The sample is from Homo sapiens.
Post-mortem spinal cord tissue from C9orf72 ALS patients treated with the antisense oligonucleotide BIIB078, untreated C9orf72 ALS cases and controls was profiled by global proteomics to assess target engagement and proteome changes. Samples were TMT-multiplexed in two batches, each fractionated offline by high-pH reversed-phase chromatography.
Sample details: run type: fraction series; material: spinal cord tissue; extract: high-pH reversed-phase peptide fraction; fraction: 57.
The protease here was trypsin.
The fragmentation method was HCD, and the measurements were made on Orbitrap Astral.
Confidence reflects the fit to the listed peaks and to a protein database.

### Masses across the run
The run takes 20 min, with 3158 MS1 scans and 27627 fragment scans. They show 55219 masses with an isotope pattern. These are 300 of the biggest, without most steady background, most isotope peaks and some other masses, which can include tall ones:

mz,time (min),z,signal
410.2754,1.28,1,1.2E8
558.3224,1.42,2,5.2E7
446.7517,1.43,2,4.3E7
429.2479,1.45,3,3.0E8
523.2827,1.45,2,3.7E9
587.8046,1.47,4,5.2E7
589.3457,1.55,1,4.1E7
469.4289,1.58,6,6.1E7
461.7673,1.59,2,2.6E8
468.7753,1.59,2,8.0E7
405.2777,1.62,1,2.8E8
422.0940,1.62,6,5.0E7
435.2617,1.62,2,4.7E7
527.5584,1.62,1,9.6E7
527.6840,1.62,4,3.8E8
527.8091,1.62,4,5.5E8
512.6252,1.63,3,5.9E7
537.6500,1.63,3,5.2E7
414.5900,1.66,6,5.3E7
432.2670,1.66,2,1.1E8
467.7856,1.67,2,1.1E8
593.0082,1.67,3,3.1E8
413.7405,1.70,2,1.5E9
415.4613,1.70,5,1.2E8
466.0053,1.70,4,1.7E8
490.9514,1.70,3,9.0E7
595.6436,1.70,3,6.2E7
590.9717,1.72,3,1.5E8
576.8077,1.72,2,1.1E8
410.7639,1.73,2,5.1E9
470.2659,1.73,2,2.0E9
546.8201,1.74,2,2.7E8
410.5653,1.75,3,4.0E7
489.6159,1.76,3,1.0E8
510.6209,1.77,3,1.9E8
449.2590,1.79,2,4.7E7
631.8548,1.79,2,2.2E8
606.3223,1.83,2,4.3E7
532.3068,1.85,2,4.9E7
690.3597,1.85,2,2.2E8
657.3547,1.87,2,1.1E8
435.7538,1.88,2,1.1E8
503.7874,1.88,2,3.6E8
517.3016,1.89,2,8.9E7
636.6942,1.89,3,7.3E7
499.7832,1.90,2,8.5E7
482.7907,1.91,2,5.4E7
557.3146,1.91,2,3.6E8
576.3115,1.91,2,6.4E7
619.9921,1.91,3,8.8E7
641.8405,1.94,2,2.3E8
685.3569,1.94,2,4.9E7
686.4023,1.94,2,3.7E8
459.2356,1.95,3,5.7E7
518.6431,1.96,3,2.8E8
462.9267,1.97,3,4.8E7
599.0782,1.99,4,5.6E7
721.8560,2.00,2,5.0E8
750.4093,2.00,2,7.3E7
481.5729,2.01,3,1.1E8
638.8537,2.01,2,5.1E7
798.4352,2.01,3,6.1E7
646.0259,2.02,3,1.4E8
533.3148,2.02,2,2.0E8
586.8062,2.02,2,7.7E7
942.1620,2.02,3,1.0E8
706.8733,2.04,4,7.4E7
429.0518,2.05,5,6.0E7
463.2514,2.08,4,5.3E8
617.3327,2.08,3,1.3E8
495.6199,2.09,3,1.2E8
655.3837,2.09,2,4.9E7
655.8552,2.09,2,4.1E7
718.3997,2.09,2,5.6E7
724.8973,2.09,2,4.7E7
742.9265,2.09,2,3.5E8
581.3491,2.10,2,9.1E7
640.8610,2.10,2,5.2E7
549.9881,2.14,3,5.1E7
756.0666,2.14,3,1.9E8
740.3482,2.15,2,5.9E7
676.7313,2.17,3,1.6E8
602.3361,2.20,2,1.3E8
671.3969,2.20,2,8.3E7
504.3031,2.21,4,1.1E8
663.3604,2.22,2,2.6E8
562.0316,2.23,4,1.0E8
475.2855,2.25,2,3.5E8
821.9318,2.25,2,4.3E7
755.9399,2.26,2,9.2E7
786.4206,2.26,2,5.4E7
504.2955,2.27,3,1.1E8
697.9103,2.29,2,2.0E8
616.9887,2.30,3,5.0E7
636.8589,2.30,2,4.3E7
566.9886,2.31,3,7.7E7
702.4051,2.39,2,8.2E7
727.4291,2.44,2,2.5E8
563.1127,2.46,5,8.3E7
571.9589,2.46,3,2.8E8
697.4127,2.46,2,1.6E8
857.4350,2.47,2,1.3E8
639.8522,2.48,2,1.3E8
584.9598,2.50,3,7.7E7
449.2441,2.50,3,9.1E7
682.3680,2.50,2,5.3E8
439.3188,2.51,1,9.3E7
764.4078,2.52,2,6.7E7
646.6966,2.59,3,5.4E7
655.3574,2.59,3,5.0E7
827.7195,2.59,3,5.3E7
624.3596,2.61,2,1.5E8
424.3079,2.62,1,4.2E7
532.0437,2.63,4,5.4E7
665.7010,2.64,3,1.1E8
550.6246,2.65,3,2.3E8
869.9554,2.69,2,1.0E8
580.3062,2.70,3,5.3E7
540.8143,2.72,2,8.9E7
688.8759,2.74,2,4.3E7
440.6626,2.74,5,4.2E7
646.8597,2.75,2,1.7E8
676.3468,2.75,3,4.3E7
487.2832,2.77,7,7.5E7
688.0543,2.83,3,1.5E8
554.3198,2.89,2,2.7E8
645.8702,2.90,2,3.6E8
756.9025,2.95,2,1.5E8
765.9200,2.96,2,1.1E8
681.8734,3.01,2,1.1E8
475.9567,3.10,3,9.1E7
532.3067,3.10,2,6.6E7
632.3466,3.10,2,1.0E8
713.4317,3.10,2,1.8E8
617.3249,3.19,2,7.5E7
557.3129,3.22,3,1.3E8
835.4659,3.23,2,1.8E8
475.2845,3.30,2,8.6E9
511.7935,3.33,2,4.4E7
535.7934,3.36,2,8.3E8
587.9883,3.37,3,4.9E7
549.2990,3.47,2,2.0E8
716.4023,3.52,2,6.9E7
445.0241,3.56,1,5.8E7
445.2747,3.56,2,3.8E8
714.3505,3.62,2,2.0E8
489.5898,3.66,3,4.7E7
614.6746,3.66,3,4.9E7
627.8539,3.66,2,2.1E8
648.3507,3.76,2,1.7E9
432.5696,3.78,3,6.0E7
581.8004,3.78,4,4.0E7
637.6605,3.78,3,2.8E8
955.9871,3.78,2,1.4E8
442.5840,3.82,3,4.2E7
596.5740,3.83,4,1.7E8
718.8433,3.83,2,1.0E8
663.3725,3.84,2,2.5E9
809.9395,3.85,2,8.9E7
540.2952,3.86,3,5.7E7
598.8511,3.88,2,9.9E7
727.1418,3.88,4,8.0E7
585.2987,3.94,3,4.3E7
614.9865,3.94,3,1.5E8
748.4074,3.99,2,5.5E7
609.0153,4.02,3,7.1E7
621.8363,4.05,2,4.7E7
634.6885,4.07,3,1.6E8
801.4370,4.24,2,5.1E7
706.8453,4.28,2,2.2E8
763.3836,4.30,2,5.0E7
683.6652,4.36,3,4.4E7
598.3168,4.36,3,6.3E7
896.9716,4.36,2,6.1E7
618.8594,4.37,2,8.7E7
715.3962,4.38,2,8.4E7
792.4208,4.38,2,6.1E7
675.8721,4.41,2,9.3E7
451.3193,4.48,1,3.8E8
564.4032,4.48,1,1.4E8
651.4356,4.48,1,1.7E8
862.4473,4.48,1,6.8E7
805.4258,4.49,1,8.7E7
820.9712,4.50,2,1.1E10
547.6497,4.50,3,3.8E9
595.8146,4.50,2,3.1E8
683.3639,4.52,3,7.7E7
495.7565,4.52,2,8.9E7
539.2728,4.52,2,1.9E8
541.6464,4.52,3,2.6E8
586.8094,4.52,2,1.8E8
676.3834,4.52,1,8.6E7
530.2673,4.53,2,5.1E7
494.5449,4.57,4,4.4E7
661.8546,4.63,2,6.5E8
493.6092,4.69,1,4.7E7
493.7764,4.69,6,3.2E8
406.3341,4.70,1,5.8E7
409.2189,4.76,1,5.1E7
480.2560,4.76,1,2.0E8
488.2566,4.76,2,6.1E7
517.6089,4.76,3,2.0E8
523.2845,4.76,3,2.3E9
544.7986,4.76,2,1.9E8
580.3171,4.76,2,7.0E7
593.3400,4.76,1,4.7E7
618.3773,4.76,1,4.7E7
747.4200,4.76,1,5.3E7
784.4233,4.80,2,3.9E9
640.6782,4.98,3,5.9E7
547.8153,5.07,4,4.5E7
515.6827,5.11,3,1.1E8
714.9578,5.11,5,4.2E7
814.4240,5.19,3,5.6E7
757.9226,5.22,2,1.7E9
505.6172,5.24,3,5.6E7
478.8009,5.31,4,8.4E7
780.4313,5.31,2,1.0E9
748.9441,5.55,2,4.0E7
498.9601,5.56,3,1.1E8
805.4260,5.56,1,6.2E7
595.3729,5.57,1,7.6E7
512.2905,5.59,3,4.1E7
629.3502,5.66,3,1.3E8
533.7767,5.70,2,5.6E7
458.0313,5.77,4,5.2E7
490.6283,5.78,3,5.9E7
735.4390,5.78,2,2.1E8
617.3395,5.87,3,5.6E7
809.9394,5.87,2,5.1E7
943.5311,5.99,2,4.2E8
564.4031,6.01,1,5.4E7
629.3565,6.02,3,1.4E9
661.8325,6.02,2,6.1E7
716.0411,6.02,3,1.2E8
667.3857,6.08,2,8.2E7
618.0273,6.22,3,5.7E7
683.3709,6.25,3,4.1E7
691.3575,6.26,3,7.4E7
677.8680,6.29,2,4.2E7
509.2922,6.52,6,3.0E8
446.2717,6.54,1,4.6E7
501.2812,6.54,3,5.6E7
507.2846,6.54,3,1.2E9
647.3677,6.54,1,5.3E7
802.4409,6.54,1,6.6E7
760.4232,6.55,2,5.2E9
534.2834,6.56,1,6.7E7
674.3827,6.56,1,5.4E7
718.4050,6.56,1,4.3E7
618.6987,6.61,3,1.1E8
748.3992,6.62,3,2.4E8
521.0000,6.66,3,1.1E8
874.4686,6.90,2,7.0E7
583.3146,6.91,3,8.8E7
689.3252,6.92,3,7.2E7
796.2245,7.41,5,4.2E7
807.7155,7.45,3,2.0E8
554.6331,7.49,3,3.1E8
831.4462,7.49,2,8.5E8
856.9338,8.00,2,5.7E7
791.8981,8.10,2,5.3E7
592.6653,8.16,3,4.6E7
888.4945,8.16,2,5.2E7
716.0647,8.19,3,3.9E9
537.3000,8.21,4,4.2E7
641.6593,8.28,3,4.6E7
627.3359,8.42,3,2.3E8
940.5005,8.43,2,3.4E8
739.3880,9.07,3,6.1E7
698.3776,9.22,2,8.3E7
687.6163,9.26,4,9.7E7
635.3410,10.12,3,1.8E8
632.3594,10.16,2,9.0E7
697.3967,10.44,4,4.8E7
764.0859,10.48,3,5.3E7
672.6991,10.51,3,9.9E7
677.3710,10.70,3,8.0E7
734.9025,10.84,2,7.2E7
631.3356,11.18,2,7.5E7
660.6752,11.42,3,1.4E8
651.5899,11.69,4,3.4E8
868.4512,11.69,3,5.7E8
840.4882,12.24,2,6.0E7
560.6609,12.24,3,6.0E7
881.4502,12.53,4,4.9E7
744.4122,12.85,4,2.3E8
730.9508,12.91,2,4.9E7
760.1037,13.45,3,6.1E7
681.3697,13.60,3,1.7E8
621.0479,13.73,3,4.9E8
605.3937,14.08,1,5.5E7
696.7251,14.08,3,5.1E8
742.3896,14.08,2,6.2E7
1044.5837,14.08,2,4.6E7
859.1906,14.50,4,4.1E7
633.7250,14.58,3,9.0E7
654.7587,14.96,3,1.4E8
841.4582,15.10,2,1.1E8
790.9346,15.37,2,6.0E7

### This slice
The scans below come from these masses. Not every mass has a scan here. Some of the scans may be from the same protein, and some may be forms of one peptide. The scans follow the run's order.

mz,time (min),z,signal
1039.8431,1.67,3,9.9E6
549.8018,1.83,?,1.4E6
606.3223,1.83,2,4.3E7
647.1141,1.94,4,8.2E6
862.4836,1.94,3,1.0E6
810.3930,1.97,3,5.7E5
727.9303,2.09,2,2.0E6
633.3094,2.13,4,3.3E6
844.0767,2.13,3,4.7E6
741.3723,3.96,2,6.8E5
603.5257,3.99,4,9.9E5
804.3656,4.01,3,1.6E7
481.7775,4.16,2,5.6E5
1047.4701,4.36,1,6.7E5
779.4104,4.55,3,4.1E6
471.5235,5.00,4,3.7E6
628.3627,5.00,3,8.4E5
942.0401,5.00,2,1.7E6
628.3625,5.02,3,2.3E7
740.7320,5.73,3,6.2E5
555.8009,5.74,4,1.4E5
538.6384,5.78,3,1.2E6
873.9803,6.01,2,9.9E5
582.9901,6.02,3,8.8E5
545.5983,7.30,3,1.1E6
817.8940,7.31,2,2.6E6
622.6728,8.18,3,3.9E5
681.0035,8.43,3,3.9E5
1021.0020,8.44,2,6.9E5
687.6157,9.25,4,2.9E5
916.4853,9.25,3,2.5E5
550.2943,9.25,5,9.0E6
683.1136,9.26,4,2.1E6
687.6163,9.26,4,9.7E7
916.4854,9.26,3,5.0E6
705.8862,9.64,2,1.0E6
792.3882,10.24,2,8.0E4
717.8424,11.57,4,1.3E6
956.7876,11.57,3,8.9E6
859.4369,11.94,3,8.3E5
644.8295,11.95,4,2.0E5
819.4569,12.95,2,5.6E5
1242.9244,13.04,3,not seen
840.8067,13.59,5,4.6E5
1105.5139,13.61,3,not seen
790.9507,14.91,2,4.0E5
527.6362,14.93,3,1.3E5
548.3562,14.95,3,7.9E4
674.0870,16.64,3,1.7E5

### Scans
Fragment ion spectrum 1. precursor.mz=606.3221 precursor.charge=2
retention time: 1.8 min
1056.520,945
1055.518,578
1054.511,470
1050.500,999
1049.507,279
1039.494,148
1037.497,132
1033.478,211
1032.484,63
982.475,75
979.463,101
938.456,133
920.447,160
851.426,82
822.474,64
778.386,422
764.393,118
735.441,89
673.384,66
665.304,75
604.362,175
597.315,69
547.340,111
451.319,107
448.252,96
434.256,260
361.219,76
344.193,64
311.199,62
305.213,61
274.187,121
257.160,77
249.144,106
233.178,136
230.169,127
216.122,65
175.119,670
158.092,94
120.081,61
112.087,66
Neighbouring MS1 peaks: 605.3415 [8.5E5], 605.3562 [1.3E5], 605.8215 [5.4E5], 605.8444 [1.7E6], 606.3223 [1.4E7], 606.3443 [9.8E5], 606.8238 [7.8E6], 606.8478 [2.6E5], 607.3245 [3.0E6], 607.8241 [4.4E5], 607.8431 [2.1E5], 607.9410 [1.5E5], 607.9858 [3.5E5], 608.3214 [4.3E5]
Peptide: [TMTpro]-ELGC[Carbamidomethyl]SSVR - 0.99
Annotated peaks: [(175.119, "y1"), (778.386, "y7"), (434.256, "b1"), (604.362, "b3"), (920.447, "b6-H2O"), (938.456, "b6"), (274.187, "y2"), (764.393, "b4"), (547.340, "b2"), (448.252, "y4"), (158.092, "y1-NH3"), (851.426, "b5"), (257.160, "y2-NH3"), (361.219, "y3"), (665.304, "y6"), (597.315, "precursor-H2O^2"), (112.087, "immonium R-NH3"), (344.193, "y3-NH3"), (305.213, "intact tag")]

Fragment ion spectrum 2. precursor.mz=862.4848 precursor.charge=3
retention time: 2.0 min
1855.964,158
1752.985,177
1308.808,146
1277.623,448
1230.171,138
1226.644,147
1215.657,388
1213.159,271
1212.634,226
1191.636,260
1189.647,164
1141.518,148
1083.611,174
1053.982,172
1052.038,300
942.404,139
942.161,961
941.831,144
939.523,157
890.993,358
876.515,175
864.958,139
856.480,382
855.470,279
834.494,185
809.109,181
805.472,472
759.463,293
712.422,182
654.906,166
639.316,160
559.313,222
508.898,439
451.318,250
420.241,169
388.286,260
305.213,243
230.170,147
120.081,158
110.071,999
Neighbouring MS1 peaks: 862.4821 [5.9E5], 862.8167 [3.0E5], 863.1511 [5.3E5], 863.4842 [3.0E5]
Peptide: [TMTpro]-DRDLEQTDK[TMTpro]APEQK[TMTpro] - 0.99
Annotated peaks: [(805.472, "y4"), (1277.623, "b8"), (856.480, "precursor-H2O^3"), (890.993, "b10^2"), (855.470, "b9^2"), (451.318, "y1"), (305.213, "intact tag"), (559.313, "b2-NH3"), (712.422, "y7^2"), (876.515, "y5"), (1083.611, "y13^2"), (420.241, "b1"), (654.906, "y6^2"), (639.316, "b8^2"), (939.523, "b11^2"), (1308.808, "y6")]

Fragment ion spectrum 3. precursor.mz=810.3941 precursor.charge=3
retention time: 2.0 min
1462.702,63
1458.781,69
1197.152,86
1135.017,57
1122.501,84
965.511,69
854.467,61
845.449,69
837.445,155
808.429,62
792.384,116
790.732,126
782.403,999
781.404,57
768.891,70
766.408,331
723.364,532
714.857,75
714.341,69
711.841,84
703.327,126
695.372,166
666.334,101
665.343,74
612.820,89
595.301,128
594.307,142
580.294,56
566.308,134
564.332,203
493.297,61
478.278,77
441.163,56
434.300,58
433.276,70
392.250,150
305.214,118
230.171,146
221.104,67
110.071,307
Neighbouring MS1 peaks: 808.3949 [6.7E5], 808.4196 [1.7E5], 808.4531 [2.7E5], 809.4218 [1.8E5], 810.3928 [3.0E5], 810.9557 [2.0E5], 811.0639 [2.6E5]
Peptide: [TMTpro]-STAMAAQHGMDDDGTGQK[TMTpro] - 0.99
Annotated peaks: [(766.408, "b5"), (110.071, "immonium H"), (564.332, "b3"), (695.372, "b4"), (837.445, "b6"), (392.250, "b1"), (703.327, "b11^2"), (305.214, "intact tag"), (1122.501, "y8-NH3"), (965.511, "b7"), (493.297, "b2"), (434.300, "y1-NH3"), (580.294, "b9^2")]

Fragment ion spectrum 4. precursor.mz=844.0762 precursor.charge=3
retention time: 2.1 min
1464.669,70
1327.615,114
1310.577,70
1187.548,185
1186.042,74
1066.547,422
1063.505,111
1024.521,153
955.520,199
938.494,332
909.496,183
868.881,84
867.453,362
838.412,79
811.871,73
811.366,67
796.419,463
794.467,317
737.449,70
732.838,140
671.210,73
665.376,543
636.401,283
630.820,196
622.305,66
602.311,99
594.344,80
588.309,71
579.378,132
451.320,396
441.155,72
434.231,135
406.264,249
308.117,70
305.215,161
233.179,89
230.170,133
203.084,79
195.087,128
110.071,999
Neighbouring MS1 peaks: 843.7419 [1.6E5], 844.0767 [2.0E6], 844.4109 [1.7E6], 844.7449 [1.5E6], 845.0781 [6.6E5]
Against scan 3, this peptide measures about 101.05 Da heavier. Moved by the same mass: scan 3's b2 to 594.344 (b3 here), b3 to 665.376 (b4 here), b4 to 796.419 (b5 here), b5 to 867.453 (b6 here), b6 to 938.494 (b7 here).
Peptide: [TMTpro]-TSTAMAAQHGMDDDGTGQK[TMTpro] - 0.99
Annotated peaks: [(110.071, "immonium H"), (665.376, "b4"), (796.419, "b5"), (1066.547, "b8"), (451.320, "y1"), (867.453, "b6"), (938.494, "b7"), (794.467, "y5"), (636.401, "y3"), (406.264, "b1"), (630.820, "b10^2"), (909.496, "y6"), (305.215, "intact tag"), (1024.521, "y7"), (732.838, "y11^2"), (579.378, "y2"), (195.087, "int HG"), (1327.615, "y10"), (602.311, "b9^2"), (868.881, "b14^2"), (594.344, "b3"), (203.084, "int AM"), (811.871, "b13^2+i"), (441.155, "int HGMD"), (737.449, "y4"), (1464.669, "y11"), (1310.577, "y10-NH3"), (811.366, "b13^2"), (622.305, "b10-NH3^2")]

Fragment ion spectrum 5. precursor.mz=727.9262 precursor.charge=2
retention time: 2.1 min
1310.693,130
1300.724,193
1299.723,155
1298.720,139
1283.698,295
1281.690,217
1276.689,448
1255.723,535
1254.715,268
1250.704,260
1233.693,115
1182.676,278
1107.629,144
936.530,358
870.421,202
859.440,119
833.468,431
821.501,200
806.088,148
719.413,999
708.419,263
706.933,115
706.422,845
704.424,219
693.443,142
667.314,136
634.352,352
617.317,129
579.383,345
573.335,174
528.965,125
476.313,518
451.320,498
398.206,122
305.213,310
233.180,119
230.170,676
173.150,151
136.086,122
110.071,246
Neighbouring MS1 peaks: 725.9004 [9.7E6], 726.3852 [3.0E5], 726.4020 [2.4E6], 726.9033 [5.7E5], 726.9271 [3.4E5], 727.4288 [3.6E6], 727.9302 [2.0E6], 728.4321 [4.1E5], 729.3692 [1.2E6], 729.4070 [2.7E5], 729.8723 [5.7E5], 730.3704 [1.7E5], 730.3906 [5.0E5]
Peptide: [TMTpro]-GR[Deamidated]DLEQK[TMTpro] - 0.70
Annotated peaks: [(719.413, "precursor-NH3^2"), (451.320, "y1"), (936.530, "y5"), (634.352, "b3"), (579.383, "y2"), (305.213, "intact tag"), (708.419, "y3"), (821.501, "y4"), (617.317, "b3-NH3"), (859.440, "b5-NH3")]

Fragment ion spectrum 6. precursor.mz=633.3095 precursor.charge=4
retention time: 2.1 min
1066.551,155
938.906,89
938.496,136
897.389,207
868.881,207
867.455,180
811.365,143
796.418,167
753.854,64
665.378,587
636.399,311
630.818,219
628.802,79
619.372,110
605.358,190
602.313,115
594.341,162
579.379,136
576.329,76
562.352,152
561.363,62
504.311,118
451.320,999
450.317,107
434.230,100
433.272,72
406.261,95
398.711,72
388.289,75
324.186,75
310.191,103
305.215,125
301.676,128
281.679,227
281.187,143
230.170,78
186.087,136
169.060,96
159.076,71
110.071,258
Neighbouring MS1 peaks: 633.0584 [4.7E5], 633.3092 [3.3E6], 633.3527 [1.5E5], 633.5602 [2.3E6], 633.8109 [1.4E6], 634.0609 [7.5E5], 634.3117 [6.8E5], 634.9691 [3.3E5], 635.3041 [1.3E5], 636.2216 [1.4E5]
The same neutral mass as scan 4, at another charge and at about the same time. The peaks in common include that scan's b8, b9^2, b10^2, b13^2, b14^2, y1, y2 and y3.
Peptide: [TMTpro]-TSTAMAAQHGMDDDGTGQK[TMTpro] - 0.99
Annotated peaks: [(451.320, "y1"), (665.378, "b4"), (636.399, "y3"), (110.071, "immonium H"), (281.679, "y2-NH3^2"), (630.818, "b10^2"), (897.389, "b15^2"), (868.881, "b14^2"), (867.455, "b6"), (796.418, "b5"), (594.341, "b3"), (1066.551, "b8"), (562.352, "y2-NH3"), (811.365, "b13^2"), (186.087, "int GQ"), (579.379, "y2"), (938.496, "b7"), (305.215, "intact tag"), (602.313, "b9^2"), (619.372, "y3-NH3"), (310.191, "y3-NH3^2"), (406.261, "b1"), (938.906, "b16-H2O^2"), (628.802, "precursor-H2O^4"), (576.329, "b3-H2O"), (159.076, "int GT"), (753.854, "b12^2"), (561.363, "y2-H2O")]

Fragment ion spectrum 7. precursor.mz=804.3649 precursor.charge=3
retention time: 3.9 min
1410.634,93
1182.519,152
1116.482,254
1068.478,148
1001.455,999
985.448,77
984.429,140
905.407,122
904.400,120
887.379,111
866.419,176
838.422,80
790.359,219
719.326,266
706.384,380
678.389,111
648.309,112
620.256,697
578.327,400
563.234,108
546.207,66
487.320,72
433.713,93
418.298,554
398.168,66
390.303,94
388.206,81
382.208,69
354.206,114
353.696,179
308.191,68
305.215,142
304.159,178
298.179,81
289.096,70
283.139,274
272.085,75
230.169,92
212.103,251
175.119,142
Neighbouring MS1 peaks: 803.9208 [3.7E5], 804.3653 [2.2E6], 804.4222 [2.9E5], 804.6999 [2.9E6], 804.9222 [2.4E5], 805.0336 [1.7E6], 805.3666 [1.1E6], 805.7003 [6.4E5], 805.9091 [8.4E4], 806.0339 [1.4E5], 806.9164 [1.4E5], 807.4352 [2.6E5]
Peptide: [TMTpro]-LC[Carbamidomethyl]QC[Carbamidomethyl]SDNIDPNAVGNC[Carbamidomethyl]NR - 0.99
Annotated peaks: [(1001.455, "y9"), (620.256, "y5"), (418.298, "b1"), (578.327, "b2"), (706.384, "b3"), (283.139, "int PNA"), (719.326, "y6"), (1116.482, "y10"), (212.103, "int PN"), (790.359, "y7"), (866.419, "b4"), (1182.519, "b7"), (1068.478, "b6"), (175.119, "y1"), (305.215, "intact tag"), (984.429, "y9-NH3"), (905.407, "y8+i"), (904.400, "y8"), (887.379, "y8-NH3"), (678.389, "a3"), (563.234, "y4"), (390.303, "a1"), (1410.634, "b9"), (838.422, "a4"), (289.096, "int C[Carbamidomethyl]Q"), (382.208, "int PNAV"), (546.207, "y4-NH3"), (398.168, "int DPNA")]

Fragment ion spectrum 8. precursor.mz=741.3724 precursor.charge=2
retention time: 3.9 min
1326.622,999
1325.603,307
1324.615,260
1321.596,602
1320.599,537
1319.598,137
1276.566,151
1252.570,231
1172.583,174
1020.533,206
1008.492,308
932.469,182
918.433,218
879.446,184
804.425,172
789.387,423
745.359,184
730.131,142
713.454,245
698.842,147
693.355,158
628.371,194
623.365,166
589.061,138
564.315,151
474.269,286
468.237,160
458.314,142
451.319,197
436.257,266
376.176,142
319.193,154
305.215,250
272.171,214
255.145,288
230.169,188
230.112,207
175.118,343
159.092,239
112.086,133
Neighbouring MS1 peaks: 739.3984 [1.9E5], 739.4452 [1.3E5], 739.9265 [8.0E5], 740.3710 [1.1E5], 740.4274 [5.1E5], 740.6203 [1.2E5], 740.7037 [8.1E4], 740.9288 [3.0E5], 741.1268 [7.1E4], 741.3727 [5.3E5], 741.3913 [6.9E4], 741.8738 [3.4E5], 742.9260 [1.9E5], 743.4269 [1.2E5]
Peptide: [TMTpro]-MQEWETTPR - 0.99
Annotated peaks: [(789.387, "y6"), (175.118, "y1"), (1008.492, "b5"), (255.145, "y2-NH3"), (474.269, "y4"), (436.257, "b1"), (305.215, "intact tag"), (159.092, "immonium W"), (918.433, "y7"), (272.171, "y2"), (879.446, "b4"), (693.355, "b3"), (564.315, "b2"), (112.086, "immonium R-NH3")]

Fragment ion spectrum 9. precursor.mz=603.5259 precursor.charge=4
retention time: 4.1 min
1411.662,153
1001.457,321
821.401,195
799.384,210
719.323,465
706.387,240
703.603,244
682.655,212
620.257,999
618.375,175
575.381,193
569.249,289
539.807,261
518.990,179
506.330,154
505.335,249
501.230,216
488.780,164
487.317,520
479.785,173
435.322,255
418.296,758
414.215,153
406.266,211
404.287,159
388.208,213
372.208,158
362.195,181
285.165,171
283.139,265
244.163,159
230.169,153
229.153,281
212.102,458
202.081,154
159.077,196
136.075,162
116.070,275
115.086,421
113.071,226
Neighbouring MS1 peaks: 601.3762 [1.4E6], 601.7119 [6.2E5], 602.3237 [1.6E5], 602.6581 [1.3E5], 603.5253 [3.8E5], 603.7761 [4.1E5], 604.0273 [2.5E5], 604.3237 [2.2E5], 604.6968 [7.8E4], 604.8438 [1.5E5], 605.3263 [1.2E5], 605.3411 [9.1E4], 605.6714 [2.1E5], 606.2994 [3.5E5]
Same neutral mass as scan 7, in a different charge state and at about the same time. Recurring here: that scan's b1, b3, y5, y6 and y9.
Peptide: [TMTpro]-LC[Carbamidomethyl]QC[Carbamidomethyl]SDNIDPNAVGNC[Carbamidomethyl]NR - 0.90
Annotated peaks: [(620.257, "y5"), (418.296, "b1"), (719.323, "y6"), (1001.457, "y9"), (283.139, "int PNA"), (706.387, "b3"), (501.230, "y9^2")]

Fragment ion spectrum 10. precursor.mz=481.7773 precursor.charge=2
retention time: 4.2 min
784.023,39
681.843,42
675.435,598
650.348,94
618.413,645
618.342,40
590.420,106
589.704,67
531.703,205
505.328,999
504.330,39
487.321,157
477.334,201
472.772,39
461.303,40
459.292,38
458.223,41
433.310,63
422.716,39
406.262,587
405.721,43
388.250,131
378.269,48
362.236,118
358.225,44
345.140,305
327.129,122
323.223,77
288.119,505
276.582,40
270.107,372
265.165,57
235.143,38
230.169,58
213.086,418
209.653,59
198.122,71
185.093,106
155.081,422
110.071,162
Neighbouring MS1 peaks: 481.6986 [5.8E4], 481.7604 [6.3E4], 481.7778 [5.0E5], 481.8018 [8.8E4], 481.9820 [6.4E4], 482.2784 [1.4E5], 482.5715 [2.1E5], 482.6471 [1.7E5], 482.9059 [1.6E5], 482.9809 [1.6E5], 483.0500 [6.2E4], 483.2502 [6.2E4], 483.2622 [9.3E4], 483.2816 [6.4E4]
Peptide: [TMTpro]-TVIGPDG - 0.90
Annotated peaks: [(505.328, "b2"), (618.413, "b3"), (675.435, "b4"), (406.262, "b1"), (288.119, "y3"), (155.081, "int GP"), (213.086, "int PD"), (270.107, "y3-H2O"), (345.140, "y4"), (477.334, "a2"), (487.321, "b2-H2O"), (327.129, "y4-H2O"), (185.093, "int PD-CO"), (590.420, "a3"), (378.269, "a1"), (458.223, "y5"), (472.772, "precursor-H2O^2")]

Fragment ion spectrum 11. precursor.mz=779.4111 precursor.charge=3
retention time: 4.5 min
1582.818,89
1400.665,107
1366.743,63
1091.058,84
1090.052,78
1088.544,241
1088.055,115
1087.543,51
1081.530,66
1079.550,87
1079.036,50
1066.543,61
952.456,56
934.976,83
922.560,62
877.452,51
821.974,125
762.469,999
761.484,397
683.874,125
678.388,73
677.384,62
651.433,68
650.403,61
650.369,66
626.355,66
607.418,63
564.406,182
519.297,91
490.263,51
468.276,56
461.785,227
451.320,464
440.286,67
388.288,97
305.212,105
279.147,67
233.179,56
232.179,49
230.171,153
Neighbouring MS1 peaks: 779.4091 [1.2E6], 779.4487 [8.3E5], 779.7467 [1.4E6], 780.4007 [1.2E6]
Peptide: [TMTpro]-YSAQTDITDDSLDRK[TMTpro] - 0.99
Annotated peaks: [(451.320, "y1"), (461.785, "y5^2"), (683.874, "y9^2"), (305.212, "intact tag"), (519.297, "y6^2"), (1582.818, "y11"), (934.976, "y14^2"), (440.286, "a1"), (607.418, "y2"), (1366.743, "y9"), (922.560, "y5"), (1066.543, "b7-NH3"), (468.276, "b1")]

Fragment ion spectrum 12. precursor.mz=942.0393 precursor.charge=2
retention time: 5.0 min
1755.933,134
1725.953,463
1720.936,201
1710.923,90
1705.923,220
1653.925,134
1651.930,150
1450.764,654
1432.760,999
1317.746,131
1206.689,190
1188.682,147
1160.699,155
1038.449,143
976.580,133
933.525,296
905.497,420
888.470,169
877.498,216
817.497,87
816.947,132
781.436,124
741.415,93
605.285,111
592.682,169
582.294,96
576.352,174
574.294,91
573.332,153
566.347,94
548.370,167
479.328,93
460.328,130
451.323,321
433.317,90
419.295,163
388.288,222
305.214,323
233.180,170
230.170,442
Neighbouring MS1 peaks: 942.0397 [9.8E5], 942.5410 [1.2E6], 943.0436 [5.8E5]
Peptide: [TMTpro]-RDTVEVALEDK[TMTpro] - 0.99
Annotated peaks: [(1432.760, "b10"), (905.497, "b5"), (305.214, "intact tag"), (451.323, "y1"), (933.525, "precursor-NH3^2"), (1206.689, "y8"), (576.352, "b2"), (888.470, "b5-NH3"), (1160.699, "a8"), (1188.682, "b8"), (1317.746, "b9"), (566.347, "y2"), (433.317, "a1")]

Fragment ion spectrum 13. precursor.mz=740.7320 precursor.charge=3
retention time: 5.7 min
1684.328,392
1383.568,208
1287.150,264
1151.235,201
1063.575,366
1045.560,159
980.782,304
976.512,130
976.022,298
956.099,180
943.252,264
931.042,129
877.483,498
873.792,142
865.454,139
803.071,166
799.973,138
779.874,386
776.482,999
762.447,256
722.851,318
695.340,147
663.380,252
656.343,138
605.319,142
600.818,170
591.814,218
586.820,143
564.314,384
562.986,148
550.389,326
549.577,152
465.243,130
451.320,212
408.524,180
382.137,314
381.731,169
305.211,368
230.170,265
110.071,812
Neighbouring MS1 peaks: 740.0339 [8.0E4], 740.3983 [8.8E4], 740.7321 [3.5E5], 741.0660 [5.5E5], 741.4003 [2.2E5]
Peptide: [TMTpro]-C[Carbamidomethyl]VVVDVSHEDPEVK[TMTpro] - 0.99
Annotated peaks: [(776.482, "y4"), (110.071, "immonium H"), (877.483, "b5"), (564.314, "b2"), (305.211, "intact tag"), (1063.575, "b7"), (550.389, "y2"), (722.851, "b10^2"), (382.137, "int HED"), (762.447, "b4"), (663.380, "b3"), (591.814, "b8-H2O^2"), (451.320, "y1"), (600.818, "b8^2"), (1045.560, "b7-H2O"), (656.343, "b9-H2O^2"), (465.243, "b1")]

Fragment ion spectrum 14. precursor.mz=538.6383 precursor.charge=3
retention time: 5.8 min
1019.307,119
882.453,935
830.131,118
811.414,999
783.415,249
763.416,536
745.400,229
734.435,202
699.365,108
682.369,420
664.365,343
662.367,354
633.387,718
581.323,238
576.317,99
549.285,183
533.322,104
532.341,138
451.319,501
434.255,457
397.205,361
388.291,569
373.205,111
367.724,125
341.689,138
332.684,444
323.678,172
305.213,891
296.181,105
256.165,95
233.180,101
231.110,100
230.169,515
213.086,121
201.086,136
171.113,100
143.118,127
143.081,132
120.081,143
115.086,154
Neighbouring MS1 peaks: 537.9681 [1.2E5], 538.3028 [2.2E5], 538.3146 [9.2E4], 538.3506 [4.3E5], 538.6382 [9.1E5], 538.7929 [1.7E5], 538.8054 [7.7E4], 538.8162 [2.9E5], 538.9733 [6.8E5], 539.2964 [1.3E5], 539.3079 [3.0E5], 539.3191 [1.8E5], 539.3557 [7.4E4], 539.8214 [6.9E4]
Peptide: [TMTpro]-EFTEAVE[Dehydrated]AK[TMTpro] - 0.90
Annotated peaks: [(811.414, "b4"), (882.453, "b5"), (305.213, "intact tag"), (633.387, "y3"), (451.319, "y1"), (434.255, "b1"), (682.369, "b3"), (664.365, "b3-H2O"), (783.415, "a4"), (581.323, "b2"), (120.081, "immonium F"), (201.086, "int EA"), (143.118, "int AV-CO"), (171.113, "int AV")]

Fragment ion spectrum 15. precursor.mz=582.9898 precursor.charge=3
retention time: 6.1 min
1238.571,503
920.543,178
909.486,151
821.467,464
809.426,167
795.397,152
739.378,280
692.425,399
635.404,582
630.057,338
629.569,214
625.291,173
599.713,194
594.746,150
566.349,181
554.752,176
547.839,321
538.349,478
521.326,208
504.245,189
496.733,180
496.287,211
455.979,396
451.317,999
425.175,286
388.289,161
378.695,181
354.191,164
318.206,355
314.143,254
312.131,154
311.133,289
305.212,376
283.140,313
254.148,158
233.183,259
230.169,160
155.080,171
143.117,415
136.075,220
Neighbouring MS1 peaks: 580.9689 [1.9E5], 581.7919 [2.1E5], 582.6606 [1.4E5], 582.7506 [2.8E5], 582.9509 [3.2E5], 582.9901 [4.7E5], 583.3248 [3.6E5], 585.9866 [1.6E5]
Peptide: EAGAGGLSIAVEGPSK[TMTpro] - 0.90
Annotated peaks: [(451.317, "y1"), (635.404, "y3"), (538.349, "y2"), (821.467, "y5"), (692.425, "y4"), (305.212, "intact tag"), (318.206, "y3^2"), (311.133, "b4-H2O"), (425.175, "b6-H2O"), (496.287, "y7^2"), (521.326, "y2-NH3"), (920.543, "y6"), (625.291, "b8-H2O"), (155.080, "int GP"), (809.426, "b10-H2O")]

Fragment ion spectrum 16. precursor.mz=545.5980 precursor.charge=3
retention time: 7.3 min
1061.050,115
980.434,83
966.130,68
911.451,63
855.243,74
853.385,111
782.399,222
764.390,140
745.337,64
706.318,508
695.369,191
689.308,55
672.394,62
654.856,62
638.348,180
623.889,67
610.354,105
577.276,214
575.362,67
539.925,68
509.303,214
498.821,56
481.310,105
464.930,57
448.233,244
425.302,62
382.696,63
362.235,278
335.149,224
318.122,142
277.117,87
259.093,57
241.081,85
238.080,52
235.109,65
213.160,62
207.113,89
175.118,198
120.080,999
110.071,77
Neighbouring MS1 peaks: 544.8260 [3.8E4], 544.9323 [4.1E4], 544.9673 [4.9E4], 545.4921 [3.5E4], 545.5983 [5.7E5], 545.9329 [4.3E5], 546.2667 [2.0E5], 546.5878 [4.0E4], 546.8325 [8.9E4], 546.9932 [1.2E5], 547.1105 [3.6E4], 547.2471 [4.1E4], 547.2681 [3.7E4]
Peptide: [TMTpro]-GFEGSFEELC[Carbamidomethyl]R - 0.99
Annotated peaks: [(120.080, "immonium F"), (706.318, "y5"), (362.235, "b1"), (448.233, "y3"), (335.149, "y2"), (782.399, "b5"), (509.303, "b2"), (577.276, "y4"), (175.118, "y1"), (695.369, "b4"), (638.348, "b3"), (318.122, "y2-NH3"), (764.390, "b5-H2O"), (853.385, "y6"), (610.354, "a3"), (481.310, "a2"), (207.113, "int SF-CO"), (277.117, "int FE"), (241.081, "int EE-H2O"), (539.925, "precursor-NH3^3"), (235.109, "int SF"), (911.451, "b6-H2O"), (259.093, "int EE")]

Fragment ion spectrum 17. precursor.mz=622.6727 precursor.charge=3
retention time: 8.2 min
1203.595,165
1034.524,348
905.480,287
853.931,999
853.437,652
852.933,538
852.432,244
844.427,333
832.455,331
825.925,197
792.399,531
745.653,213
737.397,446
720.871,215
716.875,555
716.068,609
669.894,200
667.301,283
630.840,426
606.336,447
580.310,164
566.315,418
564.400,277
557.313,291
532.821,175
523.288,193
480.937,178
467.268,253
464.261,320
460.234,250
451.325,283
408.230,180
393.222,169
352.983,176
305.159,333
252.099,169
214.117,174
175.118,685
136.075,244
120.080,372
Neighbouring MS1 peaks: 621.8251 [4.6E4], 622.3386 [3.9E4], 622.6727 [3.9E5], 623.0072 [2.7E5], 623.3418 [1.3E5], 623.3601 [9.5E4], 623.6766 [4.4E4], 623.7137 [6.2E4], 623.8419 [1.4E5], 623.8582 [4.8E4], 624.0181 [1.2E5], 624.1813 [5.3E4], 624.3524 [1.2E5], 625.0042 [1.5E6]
Peptide: [TMTpro]-ELREELGEAAAAFR - 0.99
Annotated peaks: [(175.118, "y1"), (716.875, "y13^2"), (792.399, "y8"), (606.336, "y6"), (737.397, "b11^2"), (630.840, "b8^2"), (566.315, "b7^2"), (120.080, "immonium F"), (1034.524, "y10"), (305.159, "y2-NH3"), (464.261, "y4"), (557.313, "b7-H2O^2"), (905.480, "y9"), (408.230, "b4-NH3^2"), (214.117, "int AAA"), (393.222, "y3")]

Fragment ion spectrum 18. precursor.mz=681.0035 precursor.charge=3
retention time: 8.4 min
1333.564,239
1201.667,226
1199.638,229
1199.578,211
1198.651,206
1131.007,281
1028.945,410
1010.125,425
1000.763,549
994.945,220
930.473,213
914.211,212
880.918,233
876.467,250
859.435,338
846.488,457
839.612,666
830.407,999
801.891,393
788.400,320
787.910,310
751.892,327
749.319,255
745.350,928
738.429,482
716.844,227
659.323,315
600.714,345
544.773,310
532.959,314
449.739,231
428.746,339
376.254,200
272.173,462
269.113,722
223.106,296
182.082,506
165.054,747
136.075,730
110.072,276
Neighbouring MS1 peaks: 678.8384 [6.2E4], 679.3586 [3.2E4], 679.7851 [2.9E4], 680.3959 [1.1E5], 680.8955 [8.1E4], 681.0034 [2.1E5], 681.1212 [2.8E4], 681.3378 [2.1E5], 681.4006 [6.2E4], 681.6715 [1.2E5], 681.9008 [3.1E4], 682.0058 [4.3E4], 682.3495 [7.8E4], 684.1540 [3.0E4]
Peptide: [TMTpro]-NWRDPDQTDGLGLSY - 0.99
Annotated peaks: [(830.407, "b12^2"), (745.350, "b10^2"), (136.075, "immonium Y"), (269.113, "y2"), (182.082, "y1"), (801.891, "b11^2"), (859.435, "b4-NH3"), (659.323, "b8^2"), (544.773, "b6^2"), (876.467, "b4"), (716.844, "b9^2"), (930.473, "b14^2"), (1199.578, "b7-NH3")]

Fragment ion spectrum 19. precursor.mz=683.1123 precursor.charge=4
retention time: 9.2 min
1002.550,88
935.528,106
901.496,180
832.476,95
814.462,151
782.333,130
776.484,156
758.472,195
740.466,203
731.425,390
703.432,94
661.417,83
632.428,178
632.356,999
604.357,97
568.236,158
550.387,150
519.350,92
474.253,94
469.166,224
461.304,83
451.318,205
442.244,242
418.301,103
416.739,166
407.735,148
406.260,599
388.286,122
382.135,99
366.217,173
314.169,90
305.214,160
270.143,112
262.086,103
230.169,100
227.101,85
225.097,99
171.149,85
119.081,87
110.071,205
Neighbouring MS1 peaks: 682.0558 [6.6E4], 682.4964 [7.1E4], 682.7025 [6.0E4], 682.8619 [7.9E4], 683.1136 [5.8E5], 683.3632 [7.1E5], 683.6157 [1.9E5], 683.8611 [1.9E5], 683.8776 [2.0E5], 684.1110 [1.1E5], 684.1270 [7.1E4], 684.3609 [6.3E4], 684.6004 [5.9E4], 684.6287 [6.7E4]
Peptide: [TMTpro]-TPEVTC[Carbamidomethyl]VVVDVSHEDPE[Dehydrated]VK[TMTpro] - 0.35; alternatively [TMTpro]-TPEVTC[Carbamidomethyl]VVVDVSHED[Dehydrated]PEVK[TMTpro] - 0.20; alternatively [TMTpro]-TPEVTC[Carbamidomethyl]VVVDVSHE[Dehydrated]DPEVK[TMTpro] - 0.15; alternatively [TMTpro]-TPEVTC[Carbamidomethyl]VVVDVS[Dehydrated]HEDPEVK[TMTpro] - 0.10
The doubt is over which residue is modified.
Annotated peaks, assuming the first: [(632.356, "b3"), (406.260, "b1"), (731.425, "b4"), (469.166, "int SHED"), (110.071, "immonium H"), (451.318, "y1"), (740.466, "y4-H2O"), (758.472, "y4"), (305.214, "intact tag"), (814.462, "b5-H2O"), (550.387, "y2"), (262.086, "int TC[Carbamidomethyl]"), (382.135, "int HED"), (225.097, "int SH"), (604.357, "a3"), (832.476, "b5"), (703.432, "a4"), (314.169, "int VVD"), (1002.550, "y6"), (227.101, "int PE"), (661.417, "y3")]

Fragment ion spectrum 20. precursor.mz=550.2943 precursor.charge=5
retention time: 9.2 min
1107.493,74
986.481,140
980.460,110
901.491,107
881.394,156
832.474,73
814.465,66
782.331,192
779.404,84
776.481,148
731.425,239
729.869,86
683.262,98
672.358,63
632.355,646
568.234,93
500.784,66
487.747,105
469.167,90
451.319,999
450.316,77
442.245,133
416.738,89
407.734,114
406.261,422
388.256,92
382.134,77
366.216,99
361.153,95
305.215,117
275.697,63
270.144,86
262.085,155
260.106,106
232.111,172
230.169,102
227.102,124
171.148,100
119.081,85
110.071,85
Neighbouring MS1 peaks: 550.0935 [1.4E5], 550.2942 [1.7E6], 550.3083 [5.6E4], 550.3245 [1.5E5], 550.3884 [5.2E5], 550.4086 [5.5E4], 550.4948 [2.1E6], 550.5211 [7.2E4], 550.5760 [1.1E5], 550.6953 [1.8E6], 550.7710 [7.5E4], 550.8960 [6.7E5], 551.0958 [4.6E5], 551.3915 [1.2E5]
Relative to scan 13, the neutral mass is about 527.26 Da heavier. Shared peaks include scan 13's y1 and y4. Shifted by that mass, divided by the ion's charge: scan 13's b10^2 to 986.481 (b15^2 here).
Peptide: [TMTpro]-TPEVTC[Carbamidomethyl]VVVDVSHEDPEVK[TMTpro] - 0.99
Annotated peaks: [(451.319, "y1"), (632.355, "b3"), (406.261, "b1"), (731.425, "b4"), (232.111, "int C[Carbamidomethyl]V-CO"), (262.085, "int TC[Carbamidomethyl]"), (776.481, "y4"), (986.481, "b15^2"), (227.102, "int PE"), (305.215, "intact tag"), (260.106, "int C[Carbamidomethyl]V"), (361.153, "int VTC[Carbamidomethyl]"), (469.167, "int SHED"), (729.869, "y10^2"), (110.071, "immonium H"), (779.404, "y11^2"), (382.134, "int HED"), (832.474, "b5"), (814.465, "b5-H2O"), (275.697, "y2^2"), (672.358, "y9^2")]

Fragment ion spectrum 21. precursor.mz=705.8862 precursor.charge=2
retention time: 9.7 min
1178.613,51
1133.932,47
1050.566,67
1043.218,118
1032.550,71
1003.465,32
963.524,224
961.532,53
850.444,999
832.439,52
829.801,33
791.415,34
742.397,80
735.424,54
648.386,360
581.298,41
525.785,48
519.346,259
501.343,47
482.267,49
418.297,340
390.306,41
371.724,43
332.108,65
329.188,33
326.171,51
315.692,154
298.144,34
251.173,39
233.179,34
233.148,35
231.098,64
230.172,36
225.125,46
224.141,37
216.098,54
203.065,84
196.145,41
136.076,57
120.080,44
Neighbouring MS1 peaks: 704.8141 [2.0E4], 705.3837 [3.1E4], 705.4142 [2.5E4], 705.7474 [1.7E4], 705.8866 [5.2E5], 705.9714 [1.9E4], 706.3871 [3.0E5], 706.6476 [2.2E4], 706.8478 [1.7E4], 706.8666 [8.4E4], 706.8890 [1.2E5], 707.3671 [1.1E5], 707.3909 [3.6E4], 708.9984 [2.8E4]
Peptide: [TMTpro]-ITESDLSQLT - 0.99
Annotated peaks: [(850.444, "b5"), (648.386, "b3"), (418.297, "b1"), (519.346, "b2"), (963.524, "b6"), (203.065, "int SD"), (1032.550, "b7-H2O"), (1050.566, "b7"), (332.108, "int ESD"), (231.098, "int TE"), (735.424, "b4"), (216.098, "int SQ"), (832.439, "b5-H2O"), (1178.613, "b8"), (501.343, "b2-H2O"), (390.306, "a1"), (233.148, "y2")]

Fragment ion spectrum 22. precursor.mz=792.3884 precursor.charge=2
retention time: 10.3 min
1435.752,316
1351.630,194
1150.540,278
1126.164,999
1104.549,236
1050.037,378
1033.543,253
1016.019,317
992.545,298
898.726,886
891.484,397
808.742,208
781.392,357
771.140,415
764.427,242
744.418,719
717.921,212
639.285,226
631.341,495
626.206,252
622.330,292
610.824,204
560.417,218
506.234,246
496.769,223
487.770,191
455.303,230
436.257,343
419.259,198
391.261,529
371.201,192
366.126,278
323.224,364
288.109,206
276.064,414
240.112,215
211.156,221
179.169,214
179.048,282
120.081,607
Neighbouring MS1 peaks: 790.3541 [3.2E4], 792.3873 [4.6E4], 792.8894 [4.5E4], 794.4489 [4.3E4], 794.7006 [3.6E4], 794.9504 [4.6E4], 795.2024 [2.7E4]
Peptide: [TMTpro]-NPDIFTEVANC[Carbamidomethyl] - 0.99
Annotated peaks: [(744.418, "b4"), (120.081, "immonium F"), (391.261, "a1"), (631.341, "b3"), (276.064, "y2-NH3"), (891.484, "b5"), (992.545, "b6"), (179.048, "y1"), (1104.549, "b7-NH3"), (419.259, "b1")]

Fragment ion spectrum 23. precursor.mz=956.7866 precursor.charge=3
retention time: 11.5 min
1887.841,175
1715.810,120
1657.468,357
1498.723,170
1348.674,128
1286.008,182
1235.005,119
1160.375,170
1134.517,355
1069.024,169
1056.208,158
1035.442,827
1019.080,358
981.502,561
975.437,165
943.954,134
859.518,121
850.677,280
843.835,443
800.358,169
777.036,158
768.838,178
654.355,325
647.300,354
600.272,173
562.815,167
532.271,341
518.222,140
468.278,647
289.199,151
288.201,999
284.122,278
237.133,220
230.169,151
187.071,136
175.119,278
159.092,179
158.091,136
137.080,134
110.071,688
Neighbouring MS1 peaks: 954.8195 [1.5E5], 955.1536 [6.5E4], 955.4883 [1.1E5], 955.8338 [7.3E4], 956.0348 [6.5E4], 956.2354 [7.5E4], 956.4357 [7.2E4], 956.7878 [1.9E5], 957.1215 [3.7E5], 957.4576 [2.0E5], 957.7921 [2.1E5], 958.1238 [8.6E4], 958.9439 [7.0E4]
Peptide: [TMTpro]-YWPTEPGEYAVHVIC[Carbamidomethyl]DDEDIR - 0.99
Annotated peaks: [(288.201, "y2"), (1035.442, "y8"), (110.071, "immonium H"), (468.278, "b1"), (981.502, "b5"), (1134.517, "y9"), (647.300, "y5"), (532.271, "y4"), (654.355, "b2"), (175.119, "y1"), (284.122, "int EPG"), (237.133, "int VH"), (159.092, "immonium W"), (1887.841, "y16"), (1498.723, "b10"), (518.222, "y8^2"), (158.091, "y1-NH3"), (187.071, "int GE")]

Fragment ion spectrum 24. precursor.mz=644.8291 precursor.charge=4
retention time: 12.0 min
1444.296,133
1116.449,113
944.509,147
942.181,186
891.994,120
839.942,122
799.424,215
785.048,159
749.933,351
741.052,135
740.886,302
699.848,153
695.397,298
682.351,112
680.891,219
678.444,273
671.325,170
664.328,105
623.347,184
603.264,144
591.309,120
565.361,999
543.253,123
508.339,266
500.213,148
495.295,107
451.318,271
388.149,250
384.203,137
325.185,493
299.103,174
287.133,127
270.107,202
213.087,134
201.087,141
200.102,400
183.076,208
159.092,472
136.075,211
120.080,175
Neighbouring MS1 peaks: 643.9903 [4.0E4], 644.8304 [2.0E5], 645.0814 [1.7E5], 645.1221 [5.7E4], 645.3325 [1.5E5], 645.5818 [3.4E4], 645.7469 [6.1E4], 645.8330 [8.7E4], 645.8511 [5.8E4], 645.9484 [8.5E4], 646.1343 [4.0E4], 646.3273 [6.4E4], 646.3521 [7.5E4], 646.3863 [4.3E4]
Peptide: AQPVQVAEGSEPDGFWEALGGK[TMTpro] - 0.90
Annotated peaks: [(565.361, "y3"), (325.185, "int QPV"), (159.092, "immonium W"), (200.102, "b2"), (740.886, "y11^2"), (678.444, "y4"), (451.318, "y1"), (508.339, "y2"), (183.076, "b2-NH3"), (270.107, "int PDG"), (623.347, "b6"), (120.080, "immonium F"), (201.087, "int AE"), (213.087, "int PD")]

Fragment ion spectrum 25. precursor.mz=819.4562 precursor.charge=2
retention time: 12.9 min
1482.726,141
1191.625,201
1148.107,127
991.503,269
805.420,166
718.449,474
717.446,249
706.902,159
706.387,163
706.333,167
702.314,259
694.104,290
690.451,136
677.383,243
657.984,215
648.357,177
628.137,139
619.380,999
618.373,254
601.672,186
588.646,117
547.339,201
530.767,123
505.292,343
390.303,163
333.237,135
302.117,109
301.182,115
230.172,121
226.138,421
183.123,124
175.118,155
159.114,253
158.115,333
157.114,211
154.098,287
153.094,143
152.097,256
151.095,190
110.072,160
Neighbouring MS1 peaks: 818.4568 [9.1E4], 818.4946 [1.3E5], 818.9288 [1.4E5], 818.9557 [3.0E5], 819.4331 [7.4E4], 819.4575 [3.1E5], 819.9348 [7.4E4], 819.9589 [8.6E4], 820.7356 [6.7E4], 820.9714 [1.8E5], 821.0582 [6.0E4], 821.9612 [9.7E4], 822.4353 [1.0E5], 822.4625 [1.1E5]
Peptide: not identified

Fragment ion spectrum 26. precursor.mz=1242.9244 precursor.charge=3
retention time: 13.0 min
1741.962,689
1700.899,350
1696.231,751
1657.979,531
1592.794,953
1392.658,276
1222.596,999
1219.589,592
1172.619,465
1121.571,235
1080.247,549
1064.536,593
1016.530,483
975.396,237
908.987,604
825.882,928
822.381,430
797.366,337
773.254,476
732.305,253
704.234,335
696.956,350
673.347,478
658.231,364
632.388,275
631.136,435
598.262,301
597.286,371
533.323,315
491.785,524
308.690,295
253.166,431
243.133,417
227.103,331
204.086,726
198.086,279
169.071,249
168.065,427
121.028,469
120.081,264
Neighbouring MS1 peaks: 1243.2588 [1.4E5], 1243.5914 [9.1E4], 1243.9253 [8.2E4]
Peptide: unidentified

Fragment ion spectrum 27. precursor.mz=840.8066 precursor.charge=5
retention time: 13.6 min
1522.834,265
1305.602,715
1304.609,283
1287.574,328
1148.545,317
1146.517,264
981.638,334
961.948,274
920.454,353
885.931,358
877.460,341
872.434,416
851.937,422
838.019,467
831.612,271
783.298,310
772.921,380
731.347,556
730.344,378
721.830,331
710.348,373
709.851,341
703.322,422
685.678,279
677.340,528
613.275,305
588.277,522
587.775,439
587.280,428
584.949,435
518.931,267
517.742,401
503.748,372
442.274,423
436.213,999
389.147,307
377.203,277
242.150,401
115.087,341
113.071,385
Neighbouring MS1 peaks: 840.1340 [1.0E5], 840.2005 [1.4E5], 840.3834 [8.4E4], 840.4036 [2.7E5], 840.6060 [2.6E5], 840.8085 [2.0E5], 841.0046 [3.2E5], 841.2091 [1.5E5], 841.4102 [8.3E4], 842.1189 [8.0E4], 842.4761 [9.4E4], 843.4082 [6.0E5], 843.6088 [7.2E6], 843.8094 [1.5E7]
Peptide: no reliable match

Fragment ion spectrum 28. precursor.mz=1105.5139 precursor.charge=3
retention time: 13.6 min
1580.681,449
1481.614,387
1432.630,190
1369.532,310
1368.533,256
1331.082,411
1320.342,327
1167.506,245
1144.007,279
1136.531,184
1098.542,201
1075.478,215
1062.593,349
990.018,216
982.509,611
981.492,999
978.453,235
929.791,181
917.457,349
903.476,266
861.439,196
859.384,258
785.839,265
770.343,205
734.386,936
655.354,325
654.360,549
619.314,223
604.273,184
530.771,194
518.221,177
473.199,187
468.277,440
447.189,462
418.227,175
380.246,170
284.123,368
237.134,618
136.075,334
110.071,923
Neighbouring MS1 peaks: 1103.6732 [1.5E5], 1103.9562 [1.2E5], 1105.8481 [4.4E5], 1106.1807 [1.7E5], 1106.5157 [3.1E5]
Relative to scan 23, the neutral mass is about 446.18 Da heavier. Shared peaks include scan 23's b1, b2 and b5. Moved by the same mass: scan 23's y2 to 734.386 (y6 here), y4 to 978.453 (y8 here), y8 to 1481.614 (y12 here), y9 to 1580.681 (y13 here).
Peptide: [TMTpro]-YWPTEPGEYAVHVIC[Carbamidomethyl]DDEDIRDSPF - 0.90
Annotated peaks: [(981.492, "b5"), (734.386, "y6"), (110.071, "immonium H"), (237.134, "int VH"), (654.360, "b2"), (447.189, "y4-H2O"), (1580.681, "y13"), (468.277, "b1"), (1331.082, "y23^2"), (1481.614, "y12"), (284.123, "int EPG"), (917.457, "b13^2"), (136.075, "immonium Y"), (1369.532, "y11+i"), (859.384, "y14^2"), (1368.533, "y11"), (1167.506, "y20^2"), (978.453, "y8"), (1075.478, "y9-H2O"), (604.273, "y5-NH3"), (518.221, "int PGEYA")]

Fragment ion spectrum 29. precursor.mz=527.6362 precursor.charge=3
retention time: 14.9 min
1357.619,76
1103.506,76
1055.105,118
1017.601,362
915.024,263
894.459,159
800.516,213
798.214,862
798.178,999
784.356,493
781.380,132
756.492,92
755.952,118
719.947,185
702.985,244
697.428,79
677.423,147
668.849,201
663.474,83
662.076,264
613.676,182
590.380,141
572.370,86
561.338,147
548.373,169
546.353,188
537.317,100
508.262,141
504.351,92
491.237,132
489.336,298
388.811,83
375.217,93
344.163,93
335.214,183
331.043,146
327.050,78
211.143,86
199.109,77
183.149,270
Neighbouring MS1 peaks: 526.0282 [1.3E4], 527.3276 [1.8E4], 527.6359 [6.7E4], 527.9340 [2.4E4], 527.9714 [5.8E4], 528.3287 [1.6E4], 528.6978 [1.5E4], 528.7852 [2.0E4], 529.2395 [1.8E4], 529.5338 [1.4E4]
Peptide: [TMTpro]-IATPLLC[Carbamidomethyl]WFR - 0.99
Annotated peaks: [(489.336, "b2"), (800.516, "b5"), (894.459, "y6"), (590.380, "b3"), (508.262, "y3"), (491.237, "y3-NH3"), (781.380, "y5"), (572.370, "b3-H2O")]

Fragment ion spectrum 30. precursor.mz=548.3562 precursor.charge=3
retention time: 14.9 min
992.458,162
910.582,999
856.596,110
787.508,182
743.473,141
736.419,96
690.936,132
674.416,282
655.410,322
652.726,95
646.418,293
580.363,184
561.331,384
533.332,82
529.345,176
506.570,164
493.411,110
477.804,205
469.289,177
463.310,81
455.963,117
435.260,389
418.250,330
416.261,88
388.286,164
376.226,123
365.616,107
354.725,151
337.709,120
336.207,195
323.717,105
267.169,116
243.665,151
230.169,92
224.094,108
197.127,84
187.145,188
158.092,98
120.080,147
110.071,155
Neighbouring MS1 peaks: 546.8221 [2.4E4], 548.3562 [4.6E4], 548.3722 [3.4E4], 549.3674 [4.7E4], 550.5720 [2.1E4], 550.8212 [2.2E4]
Peptide: [TMTpro]-QQLLLTLLLQR - 0.99
Annotated peaks: [(561.331, "b2"), (646.418, "a3"), (674.416, "b3"), (529.345, "y4"), (743.473, "y6"), (158.092, "y1-NH3"), (416.261, "y3"), (533.332, "a2")]

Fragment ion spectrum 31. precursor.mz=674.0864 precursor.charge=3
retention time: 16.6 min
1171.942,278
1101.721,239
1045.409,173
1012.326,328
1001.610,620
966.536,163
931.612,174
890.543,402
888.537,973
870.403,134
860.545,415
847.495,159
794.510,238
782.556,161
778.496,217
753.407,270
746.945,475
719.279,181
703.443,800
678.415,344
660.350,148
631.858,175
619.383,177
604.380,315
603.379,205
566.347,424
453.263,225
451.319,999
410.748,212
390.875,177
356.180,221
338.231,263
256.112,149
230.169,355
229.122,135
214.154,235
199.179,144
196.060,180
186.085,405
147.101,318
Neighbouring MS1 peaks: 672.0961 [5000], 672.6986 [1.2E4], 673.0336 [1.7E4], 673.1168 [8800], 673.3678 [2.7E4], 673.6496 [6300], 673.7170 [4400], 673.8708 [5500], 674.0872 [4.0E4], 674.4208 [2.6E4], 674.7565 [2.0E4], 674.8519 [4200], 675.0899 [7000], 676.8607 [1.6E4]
Peptide: [TMTpro]-LWVGQLLQLVDK[TMTpro] - 0.99
Annotated peaks: [(451.319, "y1"), (888.537, "b5"), (703.443, "b3"), (1001.610, "b6"), (566.347, "y2"), (604.380, "b2"), (778.496, "y4")]

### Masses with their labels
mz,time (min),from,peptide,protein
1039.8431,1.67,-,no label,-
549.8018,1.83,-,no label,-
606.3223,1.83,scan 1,[TMTpro]-ELGC[Carbamidomethyl]SSVR,FN3KRP
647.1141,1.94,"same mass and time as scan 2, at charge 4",[TMTpro]-DRDLEQTDK[TMTpro]APEQK[TMTpro],MAP1A
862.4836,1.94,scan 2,[TMTpro]-DRDLEQTDK[TMTpro]APEQK[TMTpro],MAP1A
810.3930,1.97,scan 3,[TMTpro]-STAMAAQHGMDDDGTGQK[TMTpro],GSN
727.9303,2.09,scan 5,[TMTpro]-GR[Deamidated]DLEQK[TMTpro] (uncertain),"MAP1A, if the peptide is right"
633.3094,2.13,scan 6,[TMTpro]-TSTAMAAQHGMDDDGTGQK[TMTpro],GSN
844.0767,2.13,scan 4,[TMTpro]-TSTAMAAQHGMDDDGTGQK[TMTpro],GSN
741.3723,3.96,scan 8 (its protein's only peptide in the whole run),[TMTpro]-MQEWETTPR,FGD4 (rests on one peptide)
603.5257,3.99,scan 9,[TMTpro]-LC[Carbamidomethyl]QC[Carbamidomethyl]SDNIDPNAVGNC[Carbamidomethyl]NR,LAMC1
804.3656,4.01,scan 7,[TMTpro]-LC[Carbamidomethyl]QC[Carbamidomethyl]SDNIDPNAVGNC[Carbamidomethyl]NR,LAMC1
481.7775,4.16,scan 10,[TMTpro]-TVIGPDG,FGA
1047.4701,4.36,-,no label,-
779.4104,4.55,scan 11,[TMTpro]-YSAQTDITDDSLDRK[TMTpro],MAP1A
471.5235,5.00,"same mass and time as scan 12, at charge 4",[TMTpro]-RDTVEVALEDK[TMTpro],FLNC
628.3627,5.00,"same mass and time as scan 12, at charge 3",[TMTpro]-RDTVEVALEDK[TMTpro],FLNC
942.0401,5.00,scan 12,[TMTpro]-RDTVEVALEDK[TMTpro],FLNC
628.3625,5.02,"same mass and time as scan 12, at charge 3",[TMTpro]-RDTVEVALEDK[TMTpro],FLNC
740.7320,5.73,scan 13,[TMTpro]-C[Carbamidomethyl]VVVDVSHEDPEVK[TMTpro],Immunoglobulin gamma-1 heavy chain (P0DOX5) (or a close relative)
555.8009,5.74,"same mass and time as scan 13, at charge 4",[TMTpro]-C[Carbamidomethyl]VVVDVSHEDPEVK[TMTpro],Immunoglobulin gamma-1 heavy chain (P0DOX5) (or a close relative)
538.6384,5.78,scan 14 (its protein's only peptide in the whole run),[TMTpro]-EFTEAVE[Dehydrated]AK[TMTpro],PHB1 (rests on one peptide)
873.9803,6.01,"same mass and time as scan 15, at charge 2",EAGAGGLSIAVEGPSK[TMTpro],FLNC (or a close relative)
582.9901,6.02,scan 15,EAGAGGLSIAVEGPSK[TMTpro],FLNC (or a close relative)
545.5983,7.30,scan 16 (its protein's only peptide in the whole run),[TMTpro]-GFEGSFEELC[Carbamidomethyl]R,ACSL1 (rests on one peptide)
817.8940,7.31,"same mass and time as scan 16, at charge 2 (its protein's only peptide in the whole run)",[TMTpro]-GFEGSFEELC[Carbamidomethyl]R,ACSL1 (rests on one peptide)
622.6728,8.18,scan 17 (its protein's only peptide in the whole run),[TMTpro]-ELREELGEAAAAFR,NUDT16 (rests on one peptide)
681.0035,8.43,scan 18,[TMTpro]-NWRDPDQTDGLGLSY,GSN
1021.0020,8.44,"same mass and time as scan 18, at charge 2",[TMTpro]-NWRDPDQTDGLGLSY,GSN
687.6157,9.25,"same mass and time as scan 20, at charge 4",[TMTpro]-TPEVTC[Carbamidomethyl]VVVDVSHEDPEVK[TMTpro],Immunoglobulin gamma-1 heavy chain (P0DOX5) (or a close relative)
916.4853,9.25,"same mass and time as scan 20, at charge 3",[TMTpro]-TPEVTC[Carbamidomethyl]VVVDVSHEDPEVK[TMTpro],Immunoglobulin gamma-1 heavy chain (P0DOX5) (or a close relative)
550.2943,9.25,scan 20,[TMTpro]-TPEVTC[Carbamidomethyl]VVVDVSHEDPEVK[TMTpro],Immunoglobulin gamma-1 heavy chain (P0DOX5) (or a close relative)
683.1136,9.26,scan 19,[TMTpro]-TPEVTC[Carbamidomethyl]VVVDVSHEDPE[Dehydrated]VK[TMTpro] (only a guess),"Immunoglobulin gamma-1 heavy chain (P0DOX5) (or a close relative), if the peptide is right"
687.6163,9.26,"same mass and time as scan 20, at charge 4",[TMTpro]-TPEVTC[Carbamidomethyl]VVVDVSHEDPEVK[TMTpro],Immunoglobulin gamma-1 heavy chain (P0DOX5) (or a close relative)
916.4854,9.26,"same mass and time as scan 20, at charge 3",[TMTpro]-TPEVTC[Carbamidomethyl]VVVDVSHEDPEVK[TMTpro],Immunoglobulin gamma-1 heavy chain (P0DOX5) (or a close relative)
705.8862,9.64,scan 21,[TMTpro]-ITESDLSQLT,FLNC
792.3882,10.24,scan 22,[TMTpro]-NPDIFTEVANC[Carbamidomethyl],HUWE1
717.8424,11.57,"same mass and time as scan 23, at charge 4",[TMTpro]-YWPTEPGEYAVHVIC[Carbamidomethyl]DDEDIR,FLNC
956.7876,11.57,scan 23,[TMTpro]-YWPTEPGEYAVHVIC[Carbamidomethyl]DDEDIR,FLNC
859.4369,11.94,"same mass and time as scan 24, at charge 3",AQPVQVAEGSEPDGFWEALGGK[TMTpro],GSN
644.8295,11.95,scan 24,AQPVQVAEGSEPDGFWEALGGK[TMTpro],GSN
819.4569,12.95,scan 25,no label,-
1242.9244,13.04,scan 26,no label,-
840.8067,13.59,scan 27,no label,-
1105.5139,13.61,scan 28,[TMTpro]-YWPTEPGEYAVHVIC[Carbamidomethyl]DDEDIRDSPF,FLNC
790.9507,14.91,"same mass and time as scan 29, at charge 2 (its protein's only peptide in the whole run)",[TMTpro]-IATPLLC[Carbamidomethyl]WFR,LDAH (rests on one peptide)
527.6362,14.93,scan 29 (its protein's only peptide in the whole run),[TMTpro]-IATPLLC[Carbamidomethyl]WFR,LDAH (rests on one peptide)
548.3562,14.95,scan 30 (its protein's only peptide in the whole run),[TMTpro]-QQLLLTLLLQR,SYNE2 (rests on one peptide)
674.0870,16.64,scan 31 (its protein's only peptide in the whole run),[TMTpro]-LWVGQLLQLVDK[TMTpro],MICAL1 (rests on one peptide)

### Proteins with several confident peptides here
- Scans 2 and 11: 2 peptides of Microtubule-associated protein 1A (MAP1A, P78559). These scans cover residues 1273-1287 and 1520-1533 of its 2803 residues. Scan 5 may belong here too.
- Scans 3, 4, 6, 18 and 24: 4 peptides of Gelsolin (GSN, P06396). These scans cover residues 395-409, 429-447 and 627-648 of its 782 residues.
- Scans 12, 15, 21, 23 and 28: 5 peptides of Filamin-C (FLNC, Q14315). These scans cover residues 421-431, 630-654, 1969-1978 and 2341-2356 of its 2725 residues. 1 of the peptides could also come from a close relative.
- Scans 13 and 20: 2 peptides of Immunoglobulin gamma-1 heavy chain (P0DOX5). These scans cover residues 258-276 of its 449 residues. Each could also come from a close relative. Scan 19 may belong here too.